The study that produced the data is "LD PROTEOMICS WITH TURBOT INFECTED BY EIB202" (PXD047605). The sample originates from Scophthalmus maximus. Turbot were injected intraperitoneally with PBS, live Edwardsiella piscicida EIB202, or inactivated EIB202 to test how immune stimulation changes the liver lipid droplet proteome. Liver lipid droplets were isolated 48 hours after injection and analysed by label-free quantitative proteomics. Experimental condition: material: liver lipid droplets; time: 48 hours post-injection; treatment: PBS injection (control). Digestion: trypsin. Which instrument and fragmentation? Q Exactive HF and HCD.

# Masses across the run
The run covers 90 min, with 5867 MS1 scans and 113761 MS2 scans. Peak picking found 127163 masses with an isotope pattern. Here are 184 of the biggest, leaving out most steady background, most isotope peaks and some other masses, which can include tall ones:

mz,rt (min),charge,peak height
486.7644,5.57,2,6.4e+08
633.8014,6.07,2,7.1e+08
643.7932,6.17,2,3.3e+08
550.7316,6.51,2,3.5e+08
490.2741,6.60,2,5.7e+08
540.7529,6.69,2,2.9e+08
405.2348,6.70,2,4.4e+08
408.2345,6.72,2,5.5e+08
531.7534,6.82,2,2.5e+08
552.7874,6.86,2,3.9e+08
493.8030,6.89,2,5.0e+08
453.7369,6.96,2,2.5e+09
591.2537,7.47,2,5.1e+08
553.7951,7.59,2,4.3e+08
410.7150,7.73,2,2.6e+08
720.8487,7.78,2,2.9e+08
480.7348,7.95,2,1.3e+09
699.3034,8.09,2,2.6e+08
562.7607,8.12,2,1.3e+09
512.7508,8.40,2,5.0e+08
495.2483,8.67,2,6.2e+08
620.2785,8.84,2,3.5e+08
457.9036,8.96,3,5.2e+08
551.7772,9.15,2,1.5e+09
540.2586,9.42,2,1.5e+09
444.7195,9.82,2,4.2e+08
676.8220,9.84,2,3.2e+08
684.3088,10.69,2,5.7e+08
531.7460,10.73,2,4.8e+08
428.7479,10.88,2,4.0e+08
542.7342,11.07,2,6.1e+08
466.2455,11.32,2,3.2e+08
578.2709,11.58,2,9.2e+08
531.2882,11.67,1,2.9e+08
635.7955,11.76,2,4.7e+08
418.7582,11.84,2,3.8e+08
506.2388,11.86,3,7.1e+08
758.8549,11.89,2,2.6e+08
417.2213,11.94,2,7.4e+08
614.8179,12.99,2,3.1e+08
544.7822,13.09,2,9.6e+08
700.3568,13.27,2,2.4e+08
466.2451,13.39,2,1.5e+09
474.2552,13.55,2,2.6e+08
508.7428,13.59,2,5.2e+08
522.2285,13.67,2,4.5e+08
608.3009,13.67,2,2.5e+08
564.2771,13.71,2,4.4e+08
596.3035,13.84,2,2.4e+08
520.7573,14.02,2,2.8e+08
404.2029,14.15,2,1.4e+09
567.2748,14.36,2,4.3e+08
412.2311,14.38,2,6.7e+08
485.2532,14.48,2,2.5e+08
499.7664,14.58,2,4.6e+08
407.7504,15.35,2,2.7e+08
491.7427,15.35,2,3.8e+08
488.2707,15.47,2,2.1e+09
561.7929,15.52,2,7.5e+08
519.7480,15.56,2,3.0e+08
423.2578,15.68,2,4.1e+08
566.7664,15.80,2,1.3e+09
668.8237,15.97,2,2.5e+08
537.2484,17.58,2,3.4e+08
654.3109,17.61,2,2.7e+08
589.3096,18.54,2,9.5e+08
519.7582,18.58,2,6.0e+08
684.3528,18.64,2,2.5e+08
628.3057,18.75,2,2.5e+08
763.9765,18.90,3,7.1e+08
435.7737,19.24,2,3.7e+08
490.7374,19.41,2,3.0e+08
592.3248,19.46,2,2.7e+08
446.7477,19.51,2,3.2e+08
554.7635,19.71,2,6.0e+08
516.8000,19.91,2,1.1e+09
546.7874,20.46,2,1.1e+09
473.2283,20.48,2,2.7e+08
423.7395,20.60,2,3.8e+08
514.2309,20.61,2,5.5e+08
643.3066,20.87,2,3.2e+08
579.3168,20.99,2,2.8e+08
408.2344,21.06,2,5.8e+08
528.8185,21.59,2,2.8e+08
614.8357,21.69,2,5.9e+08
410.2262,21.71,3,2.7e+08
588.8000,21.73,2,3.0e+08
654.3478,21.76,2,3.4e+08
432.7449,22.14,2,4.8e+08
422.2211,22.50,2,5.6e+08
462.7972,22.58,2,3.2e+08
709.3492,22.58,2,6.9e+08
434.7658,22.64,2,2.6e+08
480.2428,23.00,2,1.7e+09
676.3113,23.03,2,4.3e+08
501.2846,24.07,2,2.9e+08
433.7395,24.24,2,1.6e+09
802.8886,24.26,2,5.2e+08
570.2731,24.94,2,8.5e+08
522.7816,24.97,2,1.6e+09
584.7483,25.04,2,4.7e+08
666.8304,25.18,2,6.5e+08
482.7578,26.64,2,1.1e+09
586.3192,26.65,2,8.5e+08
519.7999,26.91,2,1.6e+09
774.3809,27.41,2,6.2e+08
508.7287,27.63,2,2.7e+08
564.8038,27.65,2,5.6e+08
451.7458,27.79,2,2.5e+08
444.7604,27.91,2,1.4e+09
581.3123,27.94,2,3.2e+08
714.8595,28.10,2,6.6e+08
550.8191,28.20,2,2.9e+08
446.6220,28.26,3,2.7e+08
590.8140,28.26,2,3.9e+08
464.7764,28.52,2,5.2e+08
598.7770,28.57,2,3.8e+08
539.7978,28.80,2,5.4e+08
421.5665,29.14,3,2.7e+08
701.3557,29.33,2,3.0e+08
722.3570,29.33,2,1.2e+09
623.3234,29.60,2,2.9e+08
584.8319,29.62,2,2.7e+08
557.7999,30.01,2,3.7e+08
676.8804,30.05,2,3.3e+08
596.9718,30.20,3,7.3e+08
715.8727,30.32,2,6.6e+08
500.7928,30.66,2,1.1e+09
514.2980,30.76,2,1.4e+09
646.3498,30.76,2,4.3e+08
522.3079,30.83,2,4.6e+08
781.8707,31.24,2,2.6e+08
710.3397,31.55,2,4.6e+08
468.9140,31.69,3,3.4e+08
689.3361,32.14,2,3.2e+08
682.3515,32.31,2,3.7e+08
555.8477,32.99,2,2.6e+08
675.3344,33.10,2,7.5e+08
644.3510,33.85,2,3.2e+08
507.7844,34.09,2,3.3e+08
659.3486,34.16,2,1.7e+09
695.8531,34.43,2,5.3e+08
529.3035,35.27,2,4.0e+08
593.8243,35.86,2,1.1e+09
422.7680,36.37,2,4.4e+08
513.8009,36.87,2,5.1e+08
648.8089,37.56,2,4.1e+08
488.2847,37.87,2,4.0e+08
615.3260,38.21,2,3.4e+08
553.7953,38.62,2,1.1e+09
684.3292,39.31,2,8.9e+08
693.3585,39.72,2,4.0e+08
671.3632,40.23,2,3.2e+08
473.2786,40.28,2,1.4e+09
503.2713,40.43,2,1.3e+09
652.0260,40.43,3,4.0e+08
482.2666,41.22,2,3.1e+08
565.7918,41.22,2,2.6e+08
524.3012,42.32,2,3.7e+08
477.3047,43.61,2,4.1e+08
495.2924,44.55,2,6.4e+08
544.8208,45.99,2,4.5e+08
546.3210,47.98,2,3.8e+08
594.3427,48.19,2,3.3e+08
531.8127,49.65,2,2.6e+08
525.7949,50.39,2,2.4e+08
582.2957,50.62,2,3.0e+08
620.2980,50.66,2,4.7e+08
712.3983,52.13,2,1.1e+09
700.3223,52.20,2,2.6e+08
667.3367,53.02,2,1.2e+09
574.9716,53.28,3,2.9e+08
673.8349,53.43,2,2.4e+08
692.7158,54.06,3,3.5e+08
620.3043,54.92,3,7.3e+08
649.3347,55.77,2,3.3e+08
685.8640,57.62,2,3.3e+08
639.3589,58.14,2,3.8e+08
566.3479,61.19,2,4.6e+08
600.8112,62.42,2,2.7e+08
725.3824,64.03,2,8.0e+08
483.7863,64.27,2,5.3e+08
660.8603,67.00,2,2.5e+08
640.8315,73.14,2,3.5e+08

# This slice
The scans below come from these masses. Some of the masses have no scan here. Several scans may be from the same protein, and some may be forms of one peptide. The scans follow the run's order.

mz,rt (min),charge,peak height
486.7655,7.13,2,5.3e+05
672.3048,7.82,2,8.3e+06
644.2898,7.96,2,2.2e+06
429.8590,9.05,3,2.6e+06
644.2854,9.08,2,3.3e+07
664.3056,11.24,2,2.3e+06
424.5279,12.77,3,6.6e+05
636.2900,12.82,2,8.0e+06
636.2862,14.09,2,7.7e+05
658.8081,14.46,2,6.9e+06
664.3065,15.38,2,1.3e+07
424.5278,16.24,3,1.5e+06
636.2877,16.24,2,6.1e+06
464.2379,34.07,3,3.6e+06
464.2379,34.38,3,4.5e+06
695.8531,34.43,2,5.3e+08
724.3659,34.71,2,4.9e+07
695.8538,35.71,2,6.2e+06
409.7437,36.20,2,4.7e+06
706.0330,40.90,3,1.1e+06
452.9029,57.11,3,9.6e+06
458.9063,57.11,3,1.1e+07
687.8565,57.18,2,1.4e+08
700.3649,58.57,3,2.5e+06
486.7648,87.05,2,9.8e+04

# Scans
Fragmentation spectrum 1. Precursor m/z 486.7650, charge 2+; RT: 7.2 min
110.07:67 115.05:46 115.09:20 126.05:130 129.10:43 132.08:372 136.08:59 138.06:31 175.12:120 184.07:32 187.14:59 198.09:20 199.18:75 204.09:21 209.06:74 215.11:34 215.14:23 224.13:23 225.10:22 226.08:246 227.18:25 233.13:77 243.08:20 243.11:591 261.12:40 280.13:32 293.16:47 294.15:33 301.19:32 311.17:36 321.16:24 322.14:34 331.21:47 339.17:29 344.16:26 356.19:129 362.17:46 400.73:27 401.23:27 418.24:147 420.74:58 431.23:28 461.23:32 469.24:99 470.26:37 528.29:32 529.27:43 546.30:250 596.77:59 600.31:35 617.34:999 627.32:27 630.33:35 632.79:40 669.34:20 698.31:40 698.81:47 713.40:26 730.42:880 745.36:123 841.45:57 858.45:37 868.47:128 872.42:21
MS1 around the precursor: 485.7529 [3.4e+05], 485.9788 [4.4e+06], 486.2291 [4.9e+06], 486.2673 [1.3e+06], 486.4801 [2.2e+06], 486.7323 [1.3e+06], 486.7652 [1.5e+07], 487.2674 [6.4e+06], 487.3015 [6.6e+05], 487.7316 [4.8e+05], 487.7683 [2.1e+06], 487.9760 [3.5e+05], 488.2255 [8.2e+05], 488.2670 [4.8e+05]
Candidate: NQIAQSGVR - confident
Annotation: 175.12 = y1; 215.11 = a2; 225.10 = b2-H2O; 226.08 = b2-NH3; 243.11 = b2; 331.21 = y3; 339.17 = b3-NH3; 356.19 = b3; 418.24 = y4; 420.74 = y8-H2O++; 528.29 = y5-H2O; 529.27 = y5-NH3; 546.30 = y5; 600.31 = y6-NH3; 617.34 = y6; 713.40 = y7-NH3; 730.42 = y7; 841.45 = y8-NH3

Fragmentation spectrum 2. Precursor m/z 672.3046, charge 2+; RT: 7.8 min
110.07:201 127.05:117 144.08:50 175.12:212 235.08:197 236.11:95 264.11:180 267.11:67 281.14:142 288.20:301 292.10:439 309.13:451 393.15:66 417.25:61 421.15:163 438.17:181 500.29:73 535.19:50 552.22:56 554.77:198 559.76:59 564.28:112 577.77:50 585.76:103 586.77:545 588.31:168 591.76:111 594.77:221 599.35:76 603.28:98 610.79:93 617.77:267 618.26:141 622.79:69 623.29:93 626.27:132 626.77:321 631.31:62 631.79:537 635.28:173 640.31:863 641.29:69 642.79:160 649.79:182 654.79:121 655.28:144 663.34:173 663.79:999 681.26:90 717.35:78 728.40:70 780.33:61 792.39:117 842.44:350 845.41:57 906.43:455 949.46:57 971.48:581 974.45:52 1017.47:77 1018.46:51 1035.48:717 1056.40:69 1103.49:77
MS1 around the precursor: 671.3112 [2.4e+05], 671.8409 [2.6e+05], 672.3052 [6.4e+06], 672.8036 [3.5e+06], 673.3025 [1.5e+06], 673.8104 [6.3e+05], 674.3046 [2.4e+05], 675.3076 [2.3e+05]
Candidate: [Carbamidomethyl]-NHENEVM[Oxidation]ELR - likely; or NH[Carbamidomethyl]ENEVM[Oxidation]ELR - unlikely
These differ only in where the modification sits.
Annotation (top candidate): 110.07 = imm. H; 144.08 = a1; 175.12 = y1; 267.11 = int(HE); 281.14 = a2; 288.20 = y2; 292.10 = b2-NH3; 309.13 = b2; 417.25 = y3; 421.15 = b3-NH3; 438.17 = b3; 535.19 = b4-NH3; 552.22 = b4; 554.77 = y9-CH4SO++; 564.28 = y4; 577.77 = y9-H2O++; 586.77 = y9++; 599.35 = y5-CH4SO; 640.31 = parent-CH4SO++; 663.79 = parent-NH3++; 681.26 = b5; 728.40 = y6-CH4SO; 780.33 = b6; 792.39 = y6; 842.44 = y7-CH4SO; 906.43 = y7; 971.48 = y8-CH4SO; 1017.47 = y8-H2O; 1018.46 = y8-NH3; 1035.48 = y8; 1056.40 = b8

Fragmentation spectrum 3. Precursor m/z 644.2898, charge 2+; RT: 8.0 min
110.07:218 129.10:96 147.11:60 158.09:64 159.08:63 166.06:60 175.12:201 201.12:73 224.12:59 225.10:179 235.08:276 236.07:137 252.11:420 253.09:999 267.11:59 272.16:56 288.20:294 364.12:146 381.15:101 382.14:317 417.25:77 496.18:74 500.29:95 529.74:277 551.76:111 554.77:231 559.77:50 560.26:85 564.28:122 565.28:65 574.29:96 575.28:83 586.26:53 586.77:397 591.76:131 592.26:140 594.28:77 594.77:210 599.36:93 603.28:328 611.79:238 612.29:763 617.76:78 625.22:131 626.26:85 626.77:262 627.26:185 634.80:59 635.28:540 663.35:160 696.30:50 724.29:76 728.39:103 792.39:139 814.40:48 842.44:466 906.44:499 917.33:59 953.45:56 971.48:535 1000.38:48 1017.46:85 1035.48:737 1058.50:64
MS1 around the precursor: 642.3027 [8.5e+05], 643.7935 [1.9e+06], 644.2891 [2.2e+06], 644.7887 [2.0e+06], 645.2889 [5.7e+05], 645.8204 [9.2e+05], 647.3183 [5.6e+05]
Candidate: N[Deamidated]HENEVM[Oxidation]ELR - probable
Annotation: 110.07 = imm. H; 158.09 = y1-NH3; 175.12 = y1; 225.10 = a2; 235.08 = b2-H2O; 236.07 = b2-NH3; 253.09 = b2; 267.11 = int(HE); 288.20 = y2; 364.12 = b3-H2O; 381.15 = int(HEN); 382.14 = b3; 417.25 = y3; 496.18 = b4; 500.29 = y4-CH4SO; 554.77 = y9-CH4SO++; 564.28 = y4; 586.77 = y9++; 612.29 = parent-CH4SO++; 625.22 = b5; 635.28 = parent-H2O++; 663.35 = y5; 696.30 = a6; 724.29 = b6; 728.39 = y6-CH4SO; 792.39 = y6; 842.44 = y7-CH4SO; 906.44 = y7; 971.48 = y8-CH4SO; 1017.46 = y8-H2O; 1035.48 = y8

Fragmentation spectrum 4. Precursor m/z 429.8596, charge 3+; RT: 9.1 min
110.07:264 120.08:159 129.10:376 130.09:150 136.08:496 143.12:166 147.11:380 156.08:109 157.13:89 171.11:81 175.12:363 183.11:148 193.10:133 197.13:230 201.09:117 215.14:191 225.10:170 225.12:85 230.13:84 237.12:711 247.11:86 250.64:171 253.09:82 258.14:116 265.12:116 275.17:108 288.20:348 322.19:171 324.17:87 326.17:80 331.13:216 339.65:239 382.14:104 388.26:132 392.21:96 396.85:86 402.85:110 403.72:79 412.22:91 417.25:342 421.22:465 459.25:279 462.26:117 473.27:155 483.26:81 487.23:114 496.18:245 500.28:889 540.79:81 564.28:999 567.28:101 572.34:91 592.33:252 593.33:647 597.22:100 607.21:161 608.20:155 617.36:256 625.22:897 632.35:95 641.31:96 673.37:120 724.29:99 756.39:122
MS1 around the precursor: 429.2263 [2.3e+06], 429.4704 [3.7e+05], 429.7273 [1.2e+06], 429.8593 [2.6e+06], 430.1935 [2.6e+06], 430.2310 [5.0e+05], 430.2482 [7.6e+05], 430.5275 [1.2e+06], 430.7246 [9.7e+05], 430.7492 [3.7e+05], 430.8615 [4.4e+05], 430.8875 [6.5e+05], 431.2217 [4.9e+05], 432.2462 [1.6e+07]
Same neutral mass as scan 3, at another charge. The peaks in common include scan 3's b3, b4, b5, b6, y1, y2, y3 and y4.
Candidate: N[Deamidated]HENEVM[Oxidation]ELR - confident
Annotation: 110.07 = imm. H; 175.12 = y1; 225.10 = a2; 253.09 = b2; 288.20 = y2; 382.14 = b3; 417.25 = y3; 496.18 = b4; 500.28 = y4-CH4SO; 564.28 = y4; 597.22 = a5; 607.21 = b5-H2O; 608.20 = b5-NH3; 625.22 = b5; 724.29 = b6

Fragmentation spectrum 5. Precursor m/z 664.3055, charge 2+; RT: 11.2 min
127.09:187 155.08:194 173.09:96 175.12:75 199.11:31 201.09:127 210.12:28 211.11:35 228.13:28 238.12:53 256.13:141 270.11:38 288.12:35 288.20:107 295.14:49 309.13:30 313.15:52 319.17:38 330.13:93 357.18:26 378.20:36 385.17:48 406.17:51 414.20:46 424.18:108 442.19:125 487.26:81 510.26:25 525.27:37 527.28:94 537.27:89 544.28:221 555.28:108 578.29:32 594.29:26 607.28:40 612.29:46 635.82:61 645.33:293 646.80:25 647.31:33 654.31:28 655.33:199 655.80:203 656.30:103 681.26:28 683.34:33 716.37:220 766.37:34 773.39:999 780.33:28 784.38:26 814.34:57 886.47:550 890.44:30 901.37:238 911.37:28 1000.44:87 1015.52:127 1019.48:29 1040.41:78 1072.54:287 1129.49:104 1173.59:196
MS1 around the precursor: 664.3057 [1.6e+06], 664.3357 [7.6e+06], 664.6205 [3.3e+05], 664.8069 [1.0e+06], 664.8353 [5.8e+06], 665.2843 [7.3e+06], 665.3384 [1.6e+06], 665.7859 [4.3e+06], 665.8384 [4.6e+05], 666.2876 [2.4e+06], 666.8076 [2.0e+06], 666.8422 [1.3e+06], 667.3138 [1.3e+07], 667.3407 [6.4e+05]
Candidate: NH[Carbamidomethyl]ENEVMELR - unlikely
Annotation: 175.12 = y1; 288.20 = y2; 309.13 = b2; 607.28 = y9++; 681.26 = b5; 780.33 = b6; 890.44 = y7; 911.37 = b7; 1019.48 = y8; 1040.41 = b8

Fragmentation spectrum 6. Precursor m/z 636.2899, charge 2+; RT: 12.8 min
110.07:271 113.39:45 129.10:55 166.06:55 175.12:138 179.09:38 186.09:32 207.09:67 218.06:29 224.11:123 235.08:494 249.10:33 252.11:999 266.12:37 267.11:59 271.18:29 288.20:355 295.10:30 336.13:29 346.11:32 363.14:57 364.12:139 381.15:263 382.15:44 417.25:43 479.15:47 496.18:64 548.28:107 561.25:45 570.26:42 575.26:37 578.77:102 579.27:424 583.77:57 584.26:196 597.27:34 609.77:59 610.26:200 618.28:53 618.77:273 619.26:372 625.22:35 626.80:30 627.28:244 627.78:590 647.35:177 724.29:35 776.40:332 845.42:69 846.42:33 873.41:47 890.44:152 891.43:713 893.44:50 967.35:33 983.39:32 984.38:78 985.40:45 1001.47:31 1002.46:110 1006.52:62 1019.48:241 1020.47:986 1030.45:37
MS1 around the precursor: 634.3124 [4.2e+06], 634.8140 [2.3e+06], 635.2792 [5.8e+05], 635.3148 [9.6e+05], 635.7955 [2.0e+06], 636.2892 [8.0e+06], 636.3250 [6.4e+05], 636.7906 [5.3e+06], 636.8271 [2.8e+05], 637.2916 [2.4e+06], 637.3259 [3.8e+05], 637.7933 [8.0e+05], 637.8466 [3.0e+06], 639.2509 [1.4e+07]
Against scan 4, this peptide measures about 15.99 Da lighter. Shared peaks include scan 4's b4, b5, b6, y1, y2 and y3. Moved by the same mass: that scan's y4 to 548.28.
Candidate: NHEN[Deamidated]EVMELR - confident
Annotation: 110.07 = imm. H; 175.12 = y1; 224.11 = a2; 235.08 = b2-NH3; 249.10 = int(HE-H2O); 252.11 = b2; 267.11 = int(HE); 271.18 = y2-NH3; 288.20 = y2; 363.14 = b3-H2O; 364.12 = b3-NH3; 381.15 = b3; 417.25 = y3; 479.15 = b4-NH3; 496.18 = b4; 548.28 = y4; 570.26 = y9-H2O++; 579.27 = y9++; 625.22 = b5; 627.28 = parent-H2O++; 627.78 = parent-NH3++; 647.35 = y5; 724.29 = b6; 776.40 = y6; 873.41 = y7-H2O; 891.43 = y7; 967.35 = b8-NH3; 984.38 = b8; 1002.46 = y8-H2O; 1020.47 = y8

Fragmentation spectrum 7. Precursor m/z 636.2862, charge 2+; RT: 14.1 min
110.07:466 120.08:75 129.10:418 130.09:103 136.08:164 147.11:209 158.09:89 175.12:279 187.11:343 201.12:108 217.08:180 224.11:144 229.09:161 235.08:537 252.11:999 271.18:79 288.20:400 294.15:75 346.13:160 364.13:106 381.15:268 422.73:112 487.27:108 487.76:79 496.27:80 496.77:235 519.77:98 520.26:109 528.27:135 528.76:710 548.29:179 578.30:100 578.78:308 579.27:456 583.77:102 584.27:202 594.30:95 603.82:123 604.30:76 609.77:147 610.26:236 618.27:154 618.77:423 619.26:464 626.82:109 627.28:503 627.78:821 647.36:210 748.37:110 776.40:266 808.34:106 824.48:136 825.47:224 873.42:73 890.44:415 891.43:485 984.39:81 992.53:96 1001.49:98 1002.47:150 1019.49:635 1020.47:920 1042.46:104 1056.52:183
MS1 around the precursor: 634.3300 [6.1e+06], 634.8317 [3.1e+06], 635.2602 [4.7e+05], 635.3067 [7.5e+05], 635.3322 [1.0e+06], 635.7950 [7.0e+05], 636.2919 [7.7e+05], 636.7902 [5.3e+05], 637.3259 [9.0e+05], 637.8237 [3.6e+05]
The same precursor as scan 6. Shared peaks include scan 6's y1, y2, y4, y5, y6, y7, y8 and y9++.
Candidate: NHEN[Deamidated]EVMELR - probable; or NHENEVMELR picked at isotope +1 - unlikely
The 1 Da shift has two readings: isotope or deamidation.
Annotation (top candidate): 110.07 = imm. H; 158.09 = y1-NH3; 175.12 = y1; 224.11 = a2; 235.08 = b2-NH3; 252.11 = b2; 271.18 = y2-NH3; 288.20 = y2; 364.13 = b3-NH3; 381.15 = b3; 548.29 = y4; 579.27 = y9++; 627.28 = parent-H2O++; 627.78 = parent-NH3++; 647.36 = y5; 776.40 = y6; 873.42 = y7-H2O; 891.43 = y7; 1002.47 = y8-H2O; 1020.47 = y8

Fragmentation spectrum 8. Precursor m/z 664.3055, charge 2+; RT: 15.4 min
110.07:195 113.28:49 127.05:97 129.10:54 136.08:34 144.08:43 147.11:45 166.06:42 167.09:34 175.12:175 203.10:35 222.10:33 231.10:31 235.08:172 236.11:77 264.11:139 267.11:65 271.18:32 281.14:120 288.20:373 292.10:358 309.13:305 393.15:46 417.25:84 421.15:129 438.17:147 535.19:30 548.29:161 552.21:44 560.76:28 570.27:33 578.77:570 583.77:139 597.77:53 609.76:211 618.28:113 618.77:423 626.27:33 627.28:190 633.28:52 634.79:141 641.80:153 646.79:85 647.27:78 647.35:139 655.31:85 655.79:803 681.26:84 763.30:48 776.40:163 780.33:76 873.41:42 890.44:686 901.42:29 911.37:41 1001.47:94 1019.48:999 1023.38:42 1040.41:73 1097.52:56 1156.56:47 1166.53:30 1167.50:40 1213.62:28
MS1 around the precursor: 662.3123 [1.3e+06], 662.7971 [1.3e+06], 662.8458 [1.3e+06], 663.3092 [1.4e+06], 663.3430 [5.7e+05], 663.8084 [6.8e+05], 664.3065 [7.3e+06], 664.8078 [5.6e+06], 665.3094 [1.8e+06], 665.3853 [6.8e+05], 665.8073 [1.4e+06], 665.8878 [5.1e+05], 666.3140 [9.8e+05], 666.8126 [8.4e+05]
Relative to scan 6, this peptide measures about 56.03 Da heavier. Recurring here: that scan's y1, y2, y3, y4, y5 and y6. Shifted by that mass: scan 6's b4 to 552.21, b5 to 681.26, b6 to 780.33, b8 to 1040.41.
Candidate: [Carbamidomethyl]-NHENEVMELR - probable
Annotation: 110.07 = imm. H; 144.08 = a1; 175.12 = y1; 267.11 = int(HE); 271.18 = y2-NH3; 281.14 = a2; 288.20 = y2; 292.10 = b2-NH3; 309.13 = b2; 417.25 = y3; 421.15 = b3-NH3; 438.17 = b3; 535.19 = b4-NH3; 548.29 = y4; 552.21 = b4; 570.27 = y9-NH3++; 578.77 = y9++; 647.35 = y5; 655.31 = parent-H2O++; 655.79 = parent-NH3++; 681.26 = b5; 763.30 = b6-NH3; 776.40 = y6; 780.33 = b6; 873.41 = y7-NH3; 890.44 = y7; 911.37 = b7; 1001.47 = y8-H2O; 1019.48 = y8; 1023.38 = b8-NH3; 1040.41 = b8

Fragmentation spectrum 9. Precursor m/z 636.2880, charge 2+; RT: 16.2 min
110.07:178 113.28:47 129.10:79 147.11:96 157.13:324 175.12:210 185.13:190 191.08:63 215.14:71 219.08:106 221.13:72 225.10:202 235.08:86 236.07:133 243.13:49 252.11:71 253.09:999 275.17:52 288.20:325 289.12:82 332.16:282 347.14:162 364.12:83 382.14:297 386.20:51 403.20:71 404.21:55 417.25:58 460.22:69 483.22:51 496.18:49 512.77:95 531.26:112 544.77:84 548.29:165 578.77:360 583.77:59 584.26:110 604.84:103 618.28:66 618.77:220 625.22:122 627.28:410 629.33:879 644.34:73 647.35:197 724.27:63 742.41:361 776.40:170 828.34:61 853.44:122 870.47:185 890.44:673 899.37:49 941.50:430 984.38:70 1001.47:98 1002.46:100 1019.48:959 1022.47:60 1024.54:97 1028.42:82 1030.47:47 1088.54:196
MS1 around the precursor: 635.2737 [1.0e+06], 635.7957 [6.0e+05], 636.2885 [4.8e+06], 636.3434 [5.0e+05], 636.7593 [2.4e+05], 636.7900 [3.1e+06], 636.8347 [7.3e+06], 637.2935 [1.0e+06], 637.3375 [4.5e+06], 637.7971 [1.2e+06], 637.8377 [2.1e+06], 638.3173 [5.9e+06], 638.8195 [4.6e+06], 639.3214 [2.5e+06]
Same precursor as scan 7, but 2 min later. A modification may sit on another residue here, which would move the fragments between the two sites. Recurring here: scan 7's y1, y2, y4, y5 and y6.
Candidate: N[Deamidated]HENEVMELR - confident
Annotation: 110.07 = imm. H; 175.12 = y1; 215.14 = int(EL-CO); 225.10 = a2; 235.08 = b2-H2O; 236.07 = b2-NH3; 243.13 = int(EL); 253.09 = b2; 288.20 = y2; 364.12 = b3-H2O; 382.14 = b3; 417.25 = y3; 496.18 = b4; 531.26 = y4-NH3; 548.29 = y4; 578.77 = y9++; 625.22 = b5; 627.28 = parent-H2O++; 647.35 = y5; 776.40 = y6; 890.44 = y7; 984.38 = b8; 1001.47 = y8-H2O; 1002.46 = y8-NH3; 1019.48 = y8

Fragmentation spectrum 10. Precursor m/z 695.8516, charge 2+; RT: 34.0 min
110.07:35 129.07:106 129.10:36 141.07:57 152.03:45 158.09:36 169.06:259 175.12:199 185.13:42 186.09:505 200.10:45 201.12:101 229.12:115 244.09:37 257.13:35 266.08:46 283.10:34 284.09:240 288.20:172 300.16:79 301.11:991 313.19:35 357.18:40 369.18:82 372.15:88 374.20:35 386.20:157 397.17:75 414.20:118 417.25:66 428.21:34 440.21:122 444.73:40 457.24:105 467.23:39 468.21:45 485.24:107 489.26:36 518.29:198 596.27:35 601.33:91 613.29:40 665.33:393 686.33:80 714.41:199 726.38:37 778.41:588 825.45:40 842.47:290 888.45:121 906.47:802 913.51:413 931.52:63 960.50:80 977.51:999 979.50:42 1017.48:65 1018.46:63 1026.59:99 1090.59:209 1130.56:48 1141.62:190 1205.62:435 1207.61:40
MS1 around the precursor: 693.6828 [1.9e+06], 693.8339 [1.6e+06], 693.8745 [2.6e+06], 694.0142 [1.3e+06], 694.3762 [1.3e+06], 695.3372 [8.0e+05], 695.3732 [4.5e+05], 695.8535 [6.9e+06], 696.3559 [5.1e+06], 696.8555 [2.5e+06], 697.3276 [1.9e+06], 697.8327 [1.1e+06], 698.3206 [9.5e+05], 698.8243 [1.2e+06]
Candidate: GQDLAQLM[Oxidation]TEIR - confident
Annotation: 158.09 = a2; 169.06 = b2-NH3; 175.12 = y1; 185.13 = int(LA); 186.09 = b2; 200.10 = int(AQ); 201.12 = int(DL-CO); 229.12 = int(DL); 244.09 = int(QD); 283.10 = b3-H2O; 284.09 = b3-NH3; 288.20 = y2; 300.16 = int(DLA); 301.11 = b3; 313.19 = int(LAQ); 357.18 = int(QDL); 386.20 = a4; 397.17 = b4-NH3; 414.20 = b4; 417.25 = y3; 428.21 = int(QDLA); 444.73 = y7-H2O++; 457.24 = a5; 467.23 = b5-H2O; 468.21 = b5-NH3; 485.24 = b5; 489.26 = y8++; 518.29 = y4; 596.27 = b6-NH3; 601.33 = y5-CH4SO; 613.29 = b6; 665.33 = y5; 714.41 = y6-CH4SO; 726.38 = b7; 778.41 = y6; 842.47 = y7-CH4SO; 906.47 = y7; 913.51 = y8-CH4SO; 977.51 = y8; 1026.59 = y9-CH4SO; 1090.59 = y9; 1141.62 = y10-CH4SO; 1205.62 = y10

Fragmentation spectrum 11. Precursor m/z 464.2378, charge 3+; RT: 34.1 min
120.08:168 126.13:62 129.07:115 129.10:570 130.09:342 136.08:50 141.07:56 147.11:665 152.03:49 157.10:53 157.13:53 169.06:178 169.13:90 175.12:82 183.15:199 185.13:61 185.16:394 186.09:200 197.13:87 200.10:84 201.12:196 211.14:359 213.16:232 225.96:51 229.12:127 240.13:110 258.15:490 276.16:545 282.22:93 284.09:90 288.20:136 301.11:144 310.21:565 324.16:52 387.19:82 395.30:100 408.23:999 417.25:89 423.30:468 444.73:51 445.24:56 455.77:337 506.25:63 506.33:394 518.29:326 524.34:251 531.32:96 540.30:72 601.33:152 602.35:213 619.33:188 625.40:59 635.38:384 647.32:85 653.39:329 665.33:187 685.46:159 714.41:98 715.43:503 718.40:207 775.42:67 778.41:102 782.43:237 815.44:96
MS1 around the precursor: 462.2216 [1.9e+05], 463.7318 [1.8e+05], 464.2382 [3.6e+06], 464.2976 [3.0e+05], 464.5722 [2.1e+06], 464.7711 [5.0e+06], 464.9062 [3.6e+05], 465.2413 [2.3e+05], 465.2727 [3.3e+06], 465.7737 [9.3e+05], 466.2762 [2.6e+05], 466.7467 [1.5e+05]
The same neutral mass as scan 10, at another charge and at about the same time. Shared peaks include scan 10's b2, b3, y1, y2, y3, y4, y5 and y6.
Candidate: GQDLAQLM[Oxidation]TEIR - probable
Annotation: 169.06 = b2-NH3; 175.12 = y1; 186.09 = b2; 284.09 = b3-NH3; 288.20 = y2; 301.11 = b3; 324.16 = y5-H2O++; 417.25 = y3; 444.73 = y7-H2O++; 445.24 = y7-H2O++ iso1; 518.29 = y4; 601.33 = y5-CH4SO; 647.32 = y5-H2O; 665.33 = y5; 714.41 = y6-CH4SO; 778.41 = y6

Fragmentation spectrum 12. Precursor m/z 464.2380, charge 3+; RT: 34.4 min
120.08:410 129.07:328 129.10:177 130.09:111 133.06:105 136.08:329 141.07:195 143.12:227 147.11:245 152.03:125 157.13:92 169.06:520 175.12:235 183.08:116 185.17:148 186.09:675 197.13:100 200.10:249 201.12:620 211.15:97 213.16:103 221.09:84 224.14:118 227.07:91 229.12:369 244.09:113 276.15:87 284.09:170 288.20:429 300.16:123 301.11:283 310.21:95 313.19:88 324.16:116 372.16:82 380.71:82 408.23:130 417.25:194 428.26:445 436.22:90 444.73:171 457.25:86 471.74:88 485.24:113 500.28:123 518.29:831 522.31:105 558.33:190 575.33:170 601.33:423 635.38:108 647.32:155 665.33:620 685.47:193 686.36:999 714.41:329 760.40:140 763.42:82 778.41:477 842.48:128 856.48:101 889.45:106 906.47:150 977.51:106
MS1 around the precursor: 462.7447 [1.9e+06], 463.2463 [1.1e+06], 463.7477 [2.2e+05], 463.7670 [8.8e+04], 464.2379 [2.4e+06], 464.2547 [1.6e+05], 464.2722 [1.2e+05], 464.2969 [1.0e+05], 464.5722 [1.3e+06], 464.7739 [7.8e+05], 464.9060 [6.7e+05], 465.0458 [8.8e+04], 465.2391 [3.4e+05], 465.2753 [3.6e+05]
Same precursor as scan 11 and at about the same time. Shared peaks include that scan's b2, b3, y1, y2, y3, y4, y5 and y6.
Candidate: GQDLAQLM[Oxidation]TEIR - confident
Annotation: 169.06 = b2-NH3; 175.12 = y1; 186.09 = b2; 284.09 = b3-NH3; 288.20 = y2; 300.16 = int(DLA); 301.11 = b3; 324.16 = y5-H2O++; 380.71 = y6-H2O++; 417.25 = y3; 444.73 = y7-H2O++; 485.24 = b5; 500.28 = y4-H2O; 518.29 = y4; 601.33 = y5-CH4SO; 647.32 = y5-H2O; 665.33 = y5; 714.41 = y6-CH4SO; 760.40 = y6-H2O; 778.41 = y6; 889.45 = y7-NH3; 906.47 = y7; 977.51 = y8

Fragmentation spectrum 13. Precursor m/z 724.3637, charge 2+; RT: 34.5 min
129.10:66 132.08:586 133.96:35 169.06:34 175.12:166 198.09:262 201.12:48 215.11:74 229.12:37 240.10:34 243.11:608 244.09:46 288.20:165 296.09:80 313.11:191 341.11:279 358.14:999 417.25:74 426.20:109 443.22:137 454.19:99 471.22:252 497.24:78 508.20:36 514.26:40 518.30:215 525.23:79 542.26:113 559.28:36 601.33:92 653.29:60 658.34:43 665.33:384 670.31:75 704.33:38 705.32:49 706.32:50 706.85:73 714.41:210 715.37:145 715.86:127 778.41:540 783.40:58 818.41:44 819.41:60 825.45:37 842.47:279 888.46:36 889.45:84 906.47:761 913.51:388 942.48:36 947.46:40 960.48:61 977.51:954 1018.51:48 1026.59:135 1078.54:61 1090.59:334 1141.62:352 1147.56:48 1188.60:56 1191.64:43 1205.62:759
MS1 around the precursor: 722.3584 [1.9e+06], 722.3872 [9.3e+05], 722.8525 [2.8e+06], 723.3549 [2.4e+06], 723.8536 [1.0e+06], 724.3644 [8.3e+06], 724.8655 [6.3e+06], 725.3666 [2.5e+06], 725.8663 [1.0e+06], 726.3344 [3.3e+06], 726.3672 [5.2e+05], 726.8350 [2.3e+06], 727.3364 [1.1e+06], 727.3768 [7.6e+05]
Candidate: [Carbamidomethyl]-GQDLAQLM[Oxidation]TEIR - possible
Annotation: 175.12 = y1; 201.12 = int(DL-CO); 215.11 = a2; 229.12 = int(DL); 243.11 = b2; 244.09 = int(QD); 288.20 = y2; 341.11 = b3-NH3; 358.14 = b3; 417.25 = y3; 443.22 = a4; 454.19 = b4-NH3; 471.22 = b4; 514.26 = a5; 518.30 = y4; 525.23 = b5-NH3; 542.26 = b5; 601.33 = y5-CH4SO; 653.29 = b6-NH3; 665.33 = y5; 670.31 = b6; 714.41 = y6-CH4SO; 778.41 = y6; 783.40 = b7; 842.47 = y7-CH4SO; 888.46 = y7-H2O; 889.45 = y7-NH3; 906.47 = y7; 913.51 = y8-CH4SO; 960.48 = y8-NH3; 977.51 = y8; 1026.59 = y9-CH4SO; 1090.59 = y9; 1141.62 = y10-CH4SO; 1188.60 = y10-NH3; 1205.62 = y10

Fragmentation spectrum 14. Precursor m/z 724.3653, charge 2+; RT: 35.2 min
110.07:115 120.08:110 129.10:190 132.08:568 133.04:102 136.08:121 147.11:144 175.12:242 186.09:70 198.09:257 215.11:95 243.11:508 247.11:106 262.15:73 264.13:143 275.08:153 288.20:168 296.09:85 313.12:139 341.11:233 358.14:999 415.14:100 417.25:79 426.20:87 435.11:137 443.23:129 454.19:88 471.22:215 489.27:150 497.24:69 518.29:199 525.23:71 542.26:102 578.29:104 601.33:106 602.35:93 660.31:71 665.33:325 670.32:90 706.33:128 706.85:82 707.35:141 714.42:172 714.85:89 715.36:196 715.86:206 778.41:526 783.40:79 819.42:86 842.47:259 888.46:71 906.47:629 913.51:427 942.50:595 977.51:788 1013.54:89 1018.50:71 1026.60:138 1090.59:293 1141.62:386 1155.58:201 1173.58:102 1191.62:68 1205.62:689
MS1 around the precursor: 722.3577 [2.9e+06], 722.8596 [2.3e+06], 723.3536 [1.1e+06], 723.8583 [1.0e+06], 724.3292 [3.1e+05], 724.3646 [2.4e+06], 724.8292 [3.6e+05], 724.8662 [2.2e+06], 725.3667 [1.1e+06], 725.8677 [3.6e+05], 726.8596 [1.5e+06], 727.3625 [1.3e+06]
Against scan 12, the neutral mass is about 57.02 Da heavier. The peaks in common include that scan's y1, y2, y3, y4, y5, y6, y7 and y8. Moved by the same mass: that scan's b2 to 243.11, b3 to 358.14, b5 to 542.26.
Candidate: [Carbamidomethyl]-GQDLAQLM[Oxidation]TEIR - likely
Annotation: 175.12 = y1; 215.11 = a2; 243.11 = b2; 288.20 = y2; 341.11 = b3-NH3; 358.14 = b3; 417.25 = y3; 443.23 = a4; 454.19 = b4-NH3; 471.22 = b4; 518.29 = y4; 525.23 = b5-NH3; 542.26 = b5; 601.33 = y5-CH4SO; 665.33 = y5; 670.32 = b6; 714.42 = y6-CH4SO; 715.36 = parent-H2O++; 715.86 = parent-H2O++ iso1; 778.41 = y6; 783.40 = b7; 842.47 = y7-CH4SO; 888.46 = y7-H2O; 906.47 = y7; 913.51 = y8-CH4SO; 977.51 = y8; 1026.60 = y9-CH4SO; 1090.59 = y9; 1141.62 = y10-CH4SO; 1205.62 = y10

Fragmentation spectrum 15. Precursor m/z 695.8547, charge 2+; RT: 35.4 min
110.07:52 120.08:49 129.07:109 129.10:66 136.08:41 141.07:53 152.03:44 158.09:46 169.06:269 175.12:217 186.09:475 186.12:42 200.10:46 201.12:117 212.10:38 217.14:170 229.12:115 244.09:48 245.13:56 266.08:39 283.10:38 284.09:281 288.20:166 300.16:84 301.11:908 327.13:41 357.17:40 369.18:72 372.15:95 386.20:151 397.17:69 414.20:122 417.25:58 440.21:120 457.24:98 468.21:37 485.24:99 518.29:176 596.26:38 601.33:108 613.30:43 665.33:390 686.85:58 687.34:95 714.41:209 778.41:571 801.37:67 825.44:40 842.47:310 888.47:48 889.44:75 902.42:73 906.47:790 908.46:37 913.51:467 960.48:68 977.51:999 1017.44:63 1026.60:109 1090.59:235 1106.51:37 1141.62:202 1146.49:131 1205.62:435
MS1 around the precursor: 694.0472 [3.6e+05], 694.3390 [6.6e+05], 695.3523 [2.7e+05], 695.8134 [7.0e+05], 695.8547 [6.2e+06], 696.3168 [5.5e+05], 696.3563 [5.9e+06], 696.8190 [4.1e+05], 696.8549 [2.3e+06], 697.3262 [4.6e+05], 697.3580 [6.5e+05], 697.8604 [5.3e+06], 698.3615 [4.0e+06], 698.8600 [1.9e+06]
Same neutral mass as scan 12, in a different charge state. The peaks in common include scan 12's y1, y2, y3, y4, y5, y6, y7 and y8.
Candidate: GQDLAQLM[Oxidation]TEIR - confident
Annotation: 158.09 = a2; 169.06 = b2-NH3; 175.12 = y1; 186.09 = b2; 200.10 = int(AQ); 201.12 = int(DL-CO); 229.12 = int(DL); 244.09 = int(QD); 283.10 = b3-H2O; 284.09 = b3-NH3; 288.20 = y2; 300.16 = int(DLA); 301.11 = b3; 357.17 = int(QDL); 386.20 = a4; 397.17 = b4-NH3; 414.20 = b4; 417.25 = y3; 457.24 = a5; 468.21 = b5-NH3; 485.24 = b5; 518.29 = y4; 596.26 = b6-NH3; 601.33 = y5-CH4SO; 613.30 = b6; 665.33 = y5; 686.85 = parent-H2O++; 687.34 = parent-NH3++; 714.41 = y6-CH4SO; 778.41 = y6; 842.47 = y7-CH4SO; 888.47 = y7-H2O; 889.44 = y7-NH3; 906.47 = y7; 913.51 = y8-CH4SO; 960.48 = y8-NH3; 977.51 = y8; 1026.60 = y9-CH4SO; 1090.59 = y9; 1141.62 = y10-CH4SO; 1205.62 = y10

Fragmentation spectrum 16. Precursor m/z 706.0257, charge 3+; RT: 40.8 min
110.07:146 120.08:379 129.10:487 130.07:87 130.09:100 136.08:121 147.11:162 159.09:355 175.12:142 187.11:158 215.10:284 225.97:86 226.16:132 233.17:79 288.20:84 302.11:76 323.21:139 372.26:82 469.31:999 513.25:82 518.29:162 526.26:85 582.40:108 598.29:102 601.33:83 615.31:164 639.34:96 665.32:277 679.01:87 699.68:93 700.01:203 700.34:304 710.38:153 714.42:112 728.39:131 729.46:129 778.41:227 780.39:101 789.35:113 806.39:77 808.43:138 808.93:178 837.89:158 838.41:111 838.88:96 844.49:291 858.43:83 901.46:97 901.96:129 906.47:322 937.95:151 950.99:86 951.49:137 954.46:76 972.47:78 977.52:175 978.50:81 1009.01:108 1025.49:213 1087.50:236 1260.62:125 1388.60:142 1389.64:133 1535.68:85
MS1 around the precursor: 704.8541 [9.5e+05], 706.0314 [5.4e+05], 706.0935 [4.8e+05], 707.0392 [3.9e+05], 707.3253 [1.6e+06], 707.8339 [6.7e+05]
Candidate: VDVDAPKGQDLAQLM[Oxidation]TEIR picked at isotope +1 - likely
Annotation: 175.12 = y1; 187.11 = a2; 215.10 = b2; 288.20 = y2; 513.25 = b10++; 518.29 = y4; 526.26 = int(PKGQD); 601.33 = y5-CH4SO; 639.34 = int(PKGQDL); 665.32 = y5; 700.01 = parent-NH3+++; 700.34 = parent-NH3+++ iso1; 714.42 = y6-CH4SO; 778.41 = y6; 808.43 = y14++; 808.93 = y14++ iso1; 901.46 = y16++; 901.96 = y16++ iso1; 906.47 = y7; 950.99 = y17++; 951.49 = y17++ iso1; 977.52 = y8; 1025.49 = b10

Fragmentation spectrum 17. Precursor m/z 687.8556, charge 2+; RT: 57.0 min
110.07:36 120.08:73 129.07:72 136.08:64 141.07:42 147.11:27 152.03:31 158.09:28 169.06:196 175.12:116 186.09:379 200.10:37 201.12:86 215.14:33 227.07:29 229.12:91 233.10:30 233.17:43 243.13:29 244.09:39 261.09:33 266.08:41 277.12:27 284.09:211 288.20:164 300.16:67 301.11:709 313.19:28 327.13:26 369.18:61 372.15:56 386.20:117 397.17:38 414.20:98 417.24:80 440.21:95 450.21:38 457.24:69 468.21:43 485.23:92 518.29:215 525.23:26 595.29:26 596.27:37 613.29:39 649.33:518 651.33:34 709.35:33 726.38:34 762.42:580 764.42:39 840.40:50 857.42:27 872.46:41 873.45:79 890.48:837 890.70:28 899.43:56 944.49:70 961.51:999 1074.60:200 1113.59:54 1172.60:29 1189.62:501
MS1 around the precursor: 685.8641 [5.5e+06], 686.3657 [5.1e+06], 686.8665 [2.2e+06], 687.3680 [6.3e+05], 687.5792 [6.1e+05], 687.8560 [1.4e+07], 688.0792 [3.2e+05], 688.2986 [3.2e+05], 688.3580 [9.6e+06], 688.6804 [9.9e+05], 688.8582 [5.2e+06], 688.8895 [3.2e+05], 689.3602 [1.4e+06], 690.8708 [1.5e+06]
Relative to scan 10, the neutral mass is about 15.99 Da lighter. Shared peaks include scan 10's b4, b5, b6, b7, y1, y2, y3 and y4. Moved by the same mass: that scan's y5 to 649.33, y6 to 762.42, y7 to 890.48, y8 to 961.51, y9 to 1074.60.
Candidate: GQDLAQLMTEIR - confident
Annotation: 158.09 = a2; 169.06 = b2-NH3; 175.12 = y1; 186.09 = b2; 200.10 = int(AQ); 201.12 = int(DL-CO); 215.14 = int(EI-CO); 229.12 = int(DL); 233.10 = int(MT); 243.13 = int(EI); 244.09 = int(QD); 284.09 = b3-NH3; 288.20 = y2; 300.16 = int(DLA); 301.11 = b3; 313.19 = int(LAQ); 386.20 = a4; 397.17 = b4-NH3; 414.20 = b4; 417.24 = y3; 457.24 = a5; 468.21 = b5-NH3; 485.23 = b5; 518.29 = y4; 596.27 = b6-NH3; 613.29 = b6; 649.33 = y5; 709.35 = b7-NH3; 726.38 = b7; 762.42 = y6; 857.42 = b8; 872.46 = y7-H2O; 873.45 = y7-NH3; 890.48 = y7; 944.49 = y8-NH3; 961.51 = y8; 1074.60 = y9; 1172.60 = y10-NH3; 1189.62 = y10

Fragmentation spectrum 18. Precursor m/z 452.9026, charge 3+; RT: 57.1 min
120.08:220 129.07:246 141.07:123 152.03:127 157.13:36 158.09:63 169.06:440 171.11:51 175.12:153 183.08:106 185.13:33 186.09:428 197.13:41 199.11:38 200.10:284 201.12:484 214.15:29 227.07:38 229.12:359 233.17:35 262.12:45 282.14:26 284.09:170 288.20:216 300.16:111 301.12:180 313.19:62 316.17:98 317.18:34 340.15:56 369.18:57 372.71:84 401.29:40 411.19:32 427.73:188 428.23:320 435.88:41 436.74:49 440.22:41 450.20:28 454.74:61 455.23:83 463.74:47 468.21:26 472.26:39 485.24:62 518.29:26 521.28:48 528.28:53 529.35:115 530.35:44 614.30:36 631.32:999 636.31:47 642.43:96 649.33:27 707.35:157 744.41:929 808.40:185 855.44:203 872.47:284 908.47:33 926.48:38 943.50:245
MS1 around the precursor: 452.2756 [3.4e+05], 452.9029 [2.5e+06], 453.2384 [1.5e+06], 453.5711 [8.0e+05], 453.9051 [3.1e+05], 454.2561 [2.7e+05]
Candidate: unidentified

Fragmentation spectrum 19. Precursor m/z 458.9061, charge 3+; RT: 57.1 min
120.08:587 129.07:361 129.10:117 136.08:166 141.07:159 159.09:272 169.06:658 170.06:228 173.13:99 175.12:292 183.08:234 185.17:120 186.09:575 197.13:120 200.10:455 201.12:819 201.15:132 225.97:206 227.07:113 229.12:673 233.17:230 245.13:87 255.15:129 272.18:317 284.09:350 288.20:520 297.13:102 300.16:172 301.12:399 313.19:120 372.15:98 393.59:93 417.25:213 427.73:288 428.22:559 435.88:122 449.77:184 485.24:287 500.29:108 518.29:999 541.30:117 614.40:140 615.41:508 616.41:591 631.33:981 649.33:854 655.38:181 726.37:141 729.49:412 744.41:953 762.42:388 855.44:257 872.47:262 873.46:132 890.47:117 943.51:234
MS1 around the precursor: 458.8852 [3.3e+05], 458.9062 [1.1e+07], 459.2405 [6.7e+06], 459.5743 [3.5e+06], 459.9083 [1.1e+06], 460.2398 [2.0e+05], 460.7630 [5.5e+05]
The same neutral mass as scan 17, in a different charge state and at about the same time. Shared peaks include that scan's b7, y1, y2, y3, y4, y5, y6 and y7.
Candidate: GQDLAQLMTEIR - confident
Annotation: 169.06 = b2-NH3; 175.12 = y1; 186.09 = b2; 200.10 = int(AQ); 201.12 = int(DL-CO); 229.12 = int(DL); 284.09 = b3-NH3; 288.20 = y2; 300.16 = int(DLA); 301.12 = b3; 313.19 = int(LAQ); 417.25 = y3; 485.24 = b5; 500.29 = y4-H2O; 518.29 = y4; 631.33 = y5-H2O; 649.33 = y5; 726.37 = b7; 744.41 = y6-H2O; 762.42 = y6; 872.47 = y7-H2O; 873.46 = y7-NH3; 890.47 = y7; 943.51 = y8-H2O

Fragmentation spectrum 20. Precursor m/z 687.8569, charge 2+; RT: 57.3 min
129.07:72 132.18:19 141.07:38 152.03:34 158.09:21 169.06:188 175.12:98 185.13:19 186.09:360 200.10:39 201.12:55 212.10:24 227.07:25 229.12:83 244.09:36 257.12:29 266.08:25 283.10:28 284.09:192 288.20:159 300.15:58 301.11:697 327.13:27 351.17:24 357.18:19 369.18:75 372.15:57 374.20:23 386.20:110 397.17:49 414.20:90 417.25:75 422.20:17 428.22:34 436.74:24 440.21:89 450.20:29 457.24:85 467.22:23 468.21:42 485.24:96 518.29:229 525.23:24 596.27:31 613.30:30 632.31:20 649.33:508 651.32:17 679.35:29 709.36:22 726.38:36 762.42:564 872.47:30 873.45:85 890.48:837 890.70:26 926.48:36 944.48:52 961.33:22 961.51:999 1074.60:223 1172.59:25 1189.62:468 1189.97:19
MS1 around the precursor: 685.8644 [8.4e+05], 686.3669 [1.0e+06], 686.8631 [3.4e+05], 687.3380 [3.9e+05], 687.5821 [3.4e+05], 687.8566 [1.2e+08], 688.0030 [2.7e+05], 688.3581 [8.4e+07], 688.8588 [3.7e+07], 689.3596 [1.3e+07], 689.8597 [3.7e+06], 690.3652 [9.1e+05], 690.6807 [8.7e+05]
Same precursor as scan 17 and at about the same time. Shared peaks include scan 17's y3, y4, y5, y6, y7, y8, y9 and y10.
Candidate: GQDLAQLMTEIR - confident
Annotation: 158.09 = a2; 169.06 = b2-NH3; 175.12 = y1; 185.13 = int(LA); 186.09 = b2; 200.10 = int(AQ); 201.12 = int(DL-CO); 229.12 = int(DL); 244.09 = int(QD); 283.10 = b3-H2O; 284.09 = b3-NH3; 288.20 = y2; 300.15 = int(DLA); 301.11 = b3; 357.18 = int(QDL); 386.20 = a4; 397.17 = b4-NH3; 414.20 = b4; 417.25 = y3; 436.74 = y7-H2O++; 457.24 = a5; 467.22 = b5-H2O; 468.21 = b5-NH3; 485.24 = b5; 518.29 = y4; 596.27 = b6-NH3; 613.30 = b6; 632.31 = y5-NH3; 649.33 = y5; 679.35 = parent-NH3++; 726.38 = b7; 762.42 = y6; 872.47 = y7-H2O; 873.45 = y7-NH3; 890.48 = y7; 944.48 = y8-NH3; 961.51 = y8; 1074.60 = y9; 1172.59 = y10-NH3; 1189.62 = y10

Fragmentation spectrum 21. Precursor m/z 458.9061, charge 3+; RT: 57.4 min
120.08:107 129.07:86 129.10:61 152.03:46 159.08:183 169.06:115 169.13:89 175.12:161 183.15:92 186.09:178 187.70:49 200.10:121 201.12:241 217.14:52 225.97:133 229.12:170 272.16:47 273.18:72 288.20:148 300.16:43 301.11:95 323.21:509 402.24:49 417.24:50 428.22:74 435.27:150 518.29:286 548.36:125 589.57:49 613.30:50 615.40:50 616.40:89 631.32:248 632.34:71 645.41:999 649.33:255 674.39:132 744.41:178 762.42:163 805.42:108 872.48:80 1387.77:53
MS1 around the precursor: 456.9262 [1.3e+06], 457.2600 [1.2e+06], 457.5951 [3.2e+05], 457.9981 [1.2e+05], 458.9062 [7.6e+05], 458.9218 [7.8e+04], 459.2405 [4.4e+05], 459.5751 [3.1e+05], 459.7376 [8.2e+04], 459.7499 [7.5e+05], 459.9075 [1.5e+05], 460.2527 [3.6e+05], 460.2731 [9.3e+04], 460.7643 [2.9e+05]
Same precursor as scan 19 and at about the same time. Recurring here: scan 19's b2, b3, y1, y2, y4, y5 and y6.
Candidate: GQDLAQLMTEIR - confident
Annotation: 169.06 = b2-NH3; 175.12 = y1; 186.09 = b2; 288.20 = y2; 301.11 = b3; 518.29 = y4; 631.32 = y5-H2O; 649.33 = y5; 744.41 = y6-H2O; 762.42 = y6

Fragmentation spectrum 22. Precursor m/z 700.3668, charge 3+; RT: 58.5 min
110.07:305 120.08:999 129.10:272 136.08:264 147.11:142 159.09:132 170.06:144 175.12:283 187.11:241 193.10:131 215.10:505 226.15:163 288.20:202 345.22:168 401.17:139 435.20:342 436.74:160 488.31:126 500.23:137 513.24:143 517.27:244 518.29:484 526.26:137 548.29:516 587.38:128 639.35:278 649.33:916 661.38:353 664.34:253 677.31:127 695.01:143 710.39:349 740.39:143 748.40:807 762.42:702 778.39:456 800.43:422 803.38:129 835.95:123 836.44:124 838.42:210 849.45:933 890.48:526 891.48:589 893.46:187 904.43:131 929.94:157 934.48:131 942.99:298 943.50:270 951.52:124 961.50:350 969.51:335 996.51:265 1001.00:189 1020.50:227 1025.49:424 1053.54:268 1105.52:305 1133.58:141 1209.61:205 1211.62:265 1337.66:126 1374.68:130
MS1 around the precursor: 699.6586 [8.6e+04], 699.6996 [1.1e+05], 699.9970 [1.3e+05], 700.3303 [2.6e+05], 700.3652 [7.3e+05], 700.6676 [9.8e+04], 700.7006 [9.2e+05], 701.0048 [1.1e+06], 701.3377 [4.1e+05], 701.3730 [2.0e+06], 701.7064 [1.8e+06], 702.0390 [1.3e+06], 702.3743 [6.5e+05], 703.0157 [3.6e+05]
Compared with scan 20, this peptide measures about 724.38 Da heavier. Recurring here: scan 20's y1, y2, y4, y5, y6, y7 and y8. Moved by the same mass: that scan's b3 to 1025.49 (b10 here), b5 to 1209.61 (b12 here), b6 to 1337.66 (b13 here).
Candidate: VDVDAPKGQDLAQLMTEIR - confident
Annotation: 175.12 = y1; 187.11 = a2; 215.10 = b2; 288.20 = y2; 401.17 = int(DVDA); 436.74 = y7-H2O++; 500.23 = b5; 513.24 = b10++; 518.29 = y4; 526.26 = int(PKGQD); 639.35 = int(PKGQDL); 649.33 = y5; 762.42 = y6; 800.43 = y14++; 835.95 = y15++; 890.48 = y7; 891.48 = y7 iso1; 893.46 = y16++; 934.48 = y17-NH3++; 942.99 = y17++; 943.50 = y8-H2O; 961.50 = y8; 1025.49 = b10; 1209.61 = b12; 1337.66 = b13

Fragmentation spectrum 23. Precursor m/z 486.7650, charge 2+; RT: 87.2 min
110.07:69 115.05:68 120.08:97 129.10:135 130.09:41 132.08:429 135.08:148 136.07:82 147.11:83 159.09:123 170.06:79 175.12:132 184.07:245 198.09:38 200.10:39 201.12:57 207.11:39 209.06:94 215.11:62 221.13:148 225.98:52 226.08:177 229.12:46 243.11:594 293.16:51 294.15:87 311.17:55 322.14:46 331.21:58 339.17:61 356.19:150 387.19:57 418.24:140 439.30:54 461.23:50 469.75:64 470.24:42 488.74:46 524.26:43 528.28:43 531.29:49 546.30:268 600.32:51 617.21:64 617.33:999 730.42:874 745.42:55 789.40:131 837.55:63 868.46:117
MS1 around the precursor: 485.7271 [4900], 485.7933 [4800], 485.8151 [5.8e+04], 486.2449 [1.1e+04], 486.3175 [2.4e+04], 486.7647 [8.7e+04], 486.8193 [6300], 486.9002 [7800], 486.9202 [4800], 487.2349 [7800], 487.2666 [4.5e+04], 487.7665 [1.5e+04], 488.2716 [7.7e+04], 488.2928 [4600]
Same precursor as scan 1, but 80 min later. Shared peaks include scan 1's b2, b3, y1, y3, y4, y5, y6 and y7.
Candidate: NQIAQSGVR - confident
Annotation: 175.12 = y1; 200.10 = int(AQ); 215.11 = a2; 226.08 = b2-NH3; 243.11 = b2; 331.21 = y3; 339.17 = b3-NH3; 356.19 = b3; 418.24 = y4; 528.28 = y5-H2O; 546.30 = y5; 600.32 = y6-NH3; 617.33 = y6; 730.42 = y7

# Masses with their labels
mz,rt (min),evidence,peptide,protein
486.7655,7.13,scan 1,NQIAQSGVR,Putative keratin type I cytoskeletal 18-like isoform 2 (A0A2U9C280)
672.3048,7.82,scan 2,[Carbamidomethyl]-NHENEVM[Oxidation]ELR (uncertain),"Putative keratin type I cytoskeletal 18-like isoform 2 (A0A2U9C280), if the peptide is right"
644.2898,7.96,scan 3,N[Deamidated]HENEVM[Oxidation]ELR,Putative keratin type I cytoskeletal 18-like isoform 2 (A0A2U9C280)
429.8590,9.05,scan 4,N[Deamidated]HENEVM[Oxidation]ELR,Putative keratin type I cytoskeletal 18-like isoform 2 (A0A2U9C280)
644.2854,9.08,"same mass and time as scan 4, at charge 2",N[Deamidated]HENEVM[Oxidation]ELR,Putative keratin type I cytoskeletal 18-like isoform 2 (A0A2U9C280)
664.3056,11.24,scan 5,NH[Carbamidomethyl]ENEVMELR (only a guess),"Putative keratin type I cytoskeletal 18-like isoform 2 (A0A2U9C280), if the peptide is right"
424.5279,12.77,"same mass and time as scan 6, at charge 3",NHEN[Deamidated]EVMELR,Putative keratin type I cytoskeletal 18-like isoform 2 (A0A2U9C280)
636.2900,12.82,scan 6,NHEN[Deamidated]EVMELR,Putative keratin type I cytoskeletal 18-like isoform 2 (A0A2U9C280)
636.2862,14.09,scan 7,NHEN[Deamidated]EVMELR,Putative keratin type I cytoskeletal 18-like isoform 2 (A0A2U9C280)
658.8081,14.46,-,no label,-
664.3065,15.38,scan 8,[Carbamidomethyl]-NHENEVMELR,Putative keratin type I cytoskeletal 18-like isoform 2 (A0A2U9C280)
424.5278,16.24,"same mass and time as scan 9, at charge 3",N[Deamidated]HENEVMELR,Putative keratin type I cytoskeletal 18-like isoform 2 (A0A2U9C280)
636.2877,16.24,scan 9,N[Deamidated]HENEVMELR,Putative keratin type I cytoskeletal 18-like isoform 2 (A0A2U9C280)
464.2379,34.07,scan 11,GQDLAQLM[Oxidation]TEIR,Putative keratin type I cytoskeletal 18-like isoform 2 (A0A2U9C280)
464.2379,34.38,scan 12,GQDLAQLM[Oxidation]TEIR,Putative keratin type I cytoskeletal 18-like isoform 2 (A0A2U9C280)
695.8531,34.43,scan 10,GQDLAQLM[Oxidation]TEIR,Putative keratin type I cytoskeletal 18-like isoform 2 (A0A2U9C280)
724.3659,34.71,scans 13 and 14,[Carbamidomethyl]-GQDLAQLM[Oxidation]TEIR (uncertain),"Putative keratin type I cytoskeletal 18-like isoform 2 (A0A2U9C280), if the peptide is right"
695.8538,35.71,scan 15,GQDLAQLM[Oxidation]TEIR,Putative keratin type I cytoskeletal 18-like isoform 2 (A0A2U9C280)
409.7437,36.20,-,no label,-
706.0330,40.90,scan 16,VDVDAPKGQDLAQLM[Oxidation]TEIR picked at isotope +1 (uncertain),"Putative keratin type I cytoskeletal 18-like isoform 2 (A0A2U9C280), if the peptide is right"
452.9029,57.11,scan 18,no label,-
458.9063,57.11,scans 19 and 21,GQDLAQLMTEIR,Putative keratin type I cytoskeletal 18-like isoform 2 (A0A2U9C280)
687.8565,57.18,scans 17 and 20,GQDLAQLMTEIR,Putative keratin type I cytoskeletal 18-like isoform 2 (A0A2U9C280)
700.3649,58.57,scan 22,VDVDAPKGQDLAQLMTEIR,Putative keratin type I cytoskeletal 18-like isoform 2 (A0A2U9C280)
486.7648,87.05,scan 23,NQIAQSGVR,Putative keratin type I cytoskeletal 18-like isoform 2 (A0A2U9C280)

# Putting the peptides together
- Scans 1, 3, 4, 6, 7, 8, 9, 10, 11, 12, 15, 17, 19, 20, 21, 22 and 23: 4 peptides of Putative keratin type I cytoskeletal 18-like isoform 2 (SMAX5B_002699, A0A2U9C280). These scans cover residues 224-261 of its 435 residues. Scans 2, 5, 13, 14 and 16 may belong here too.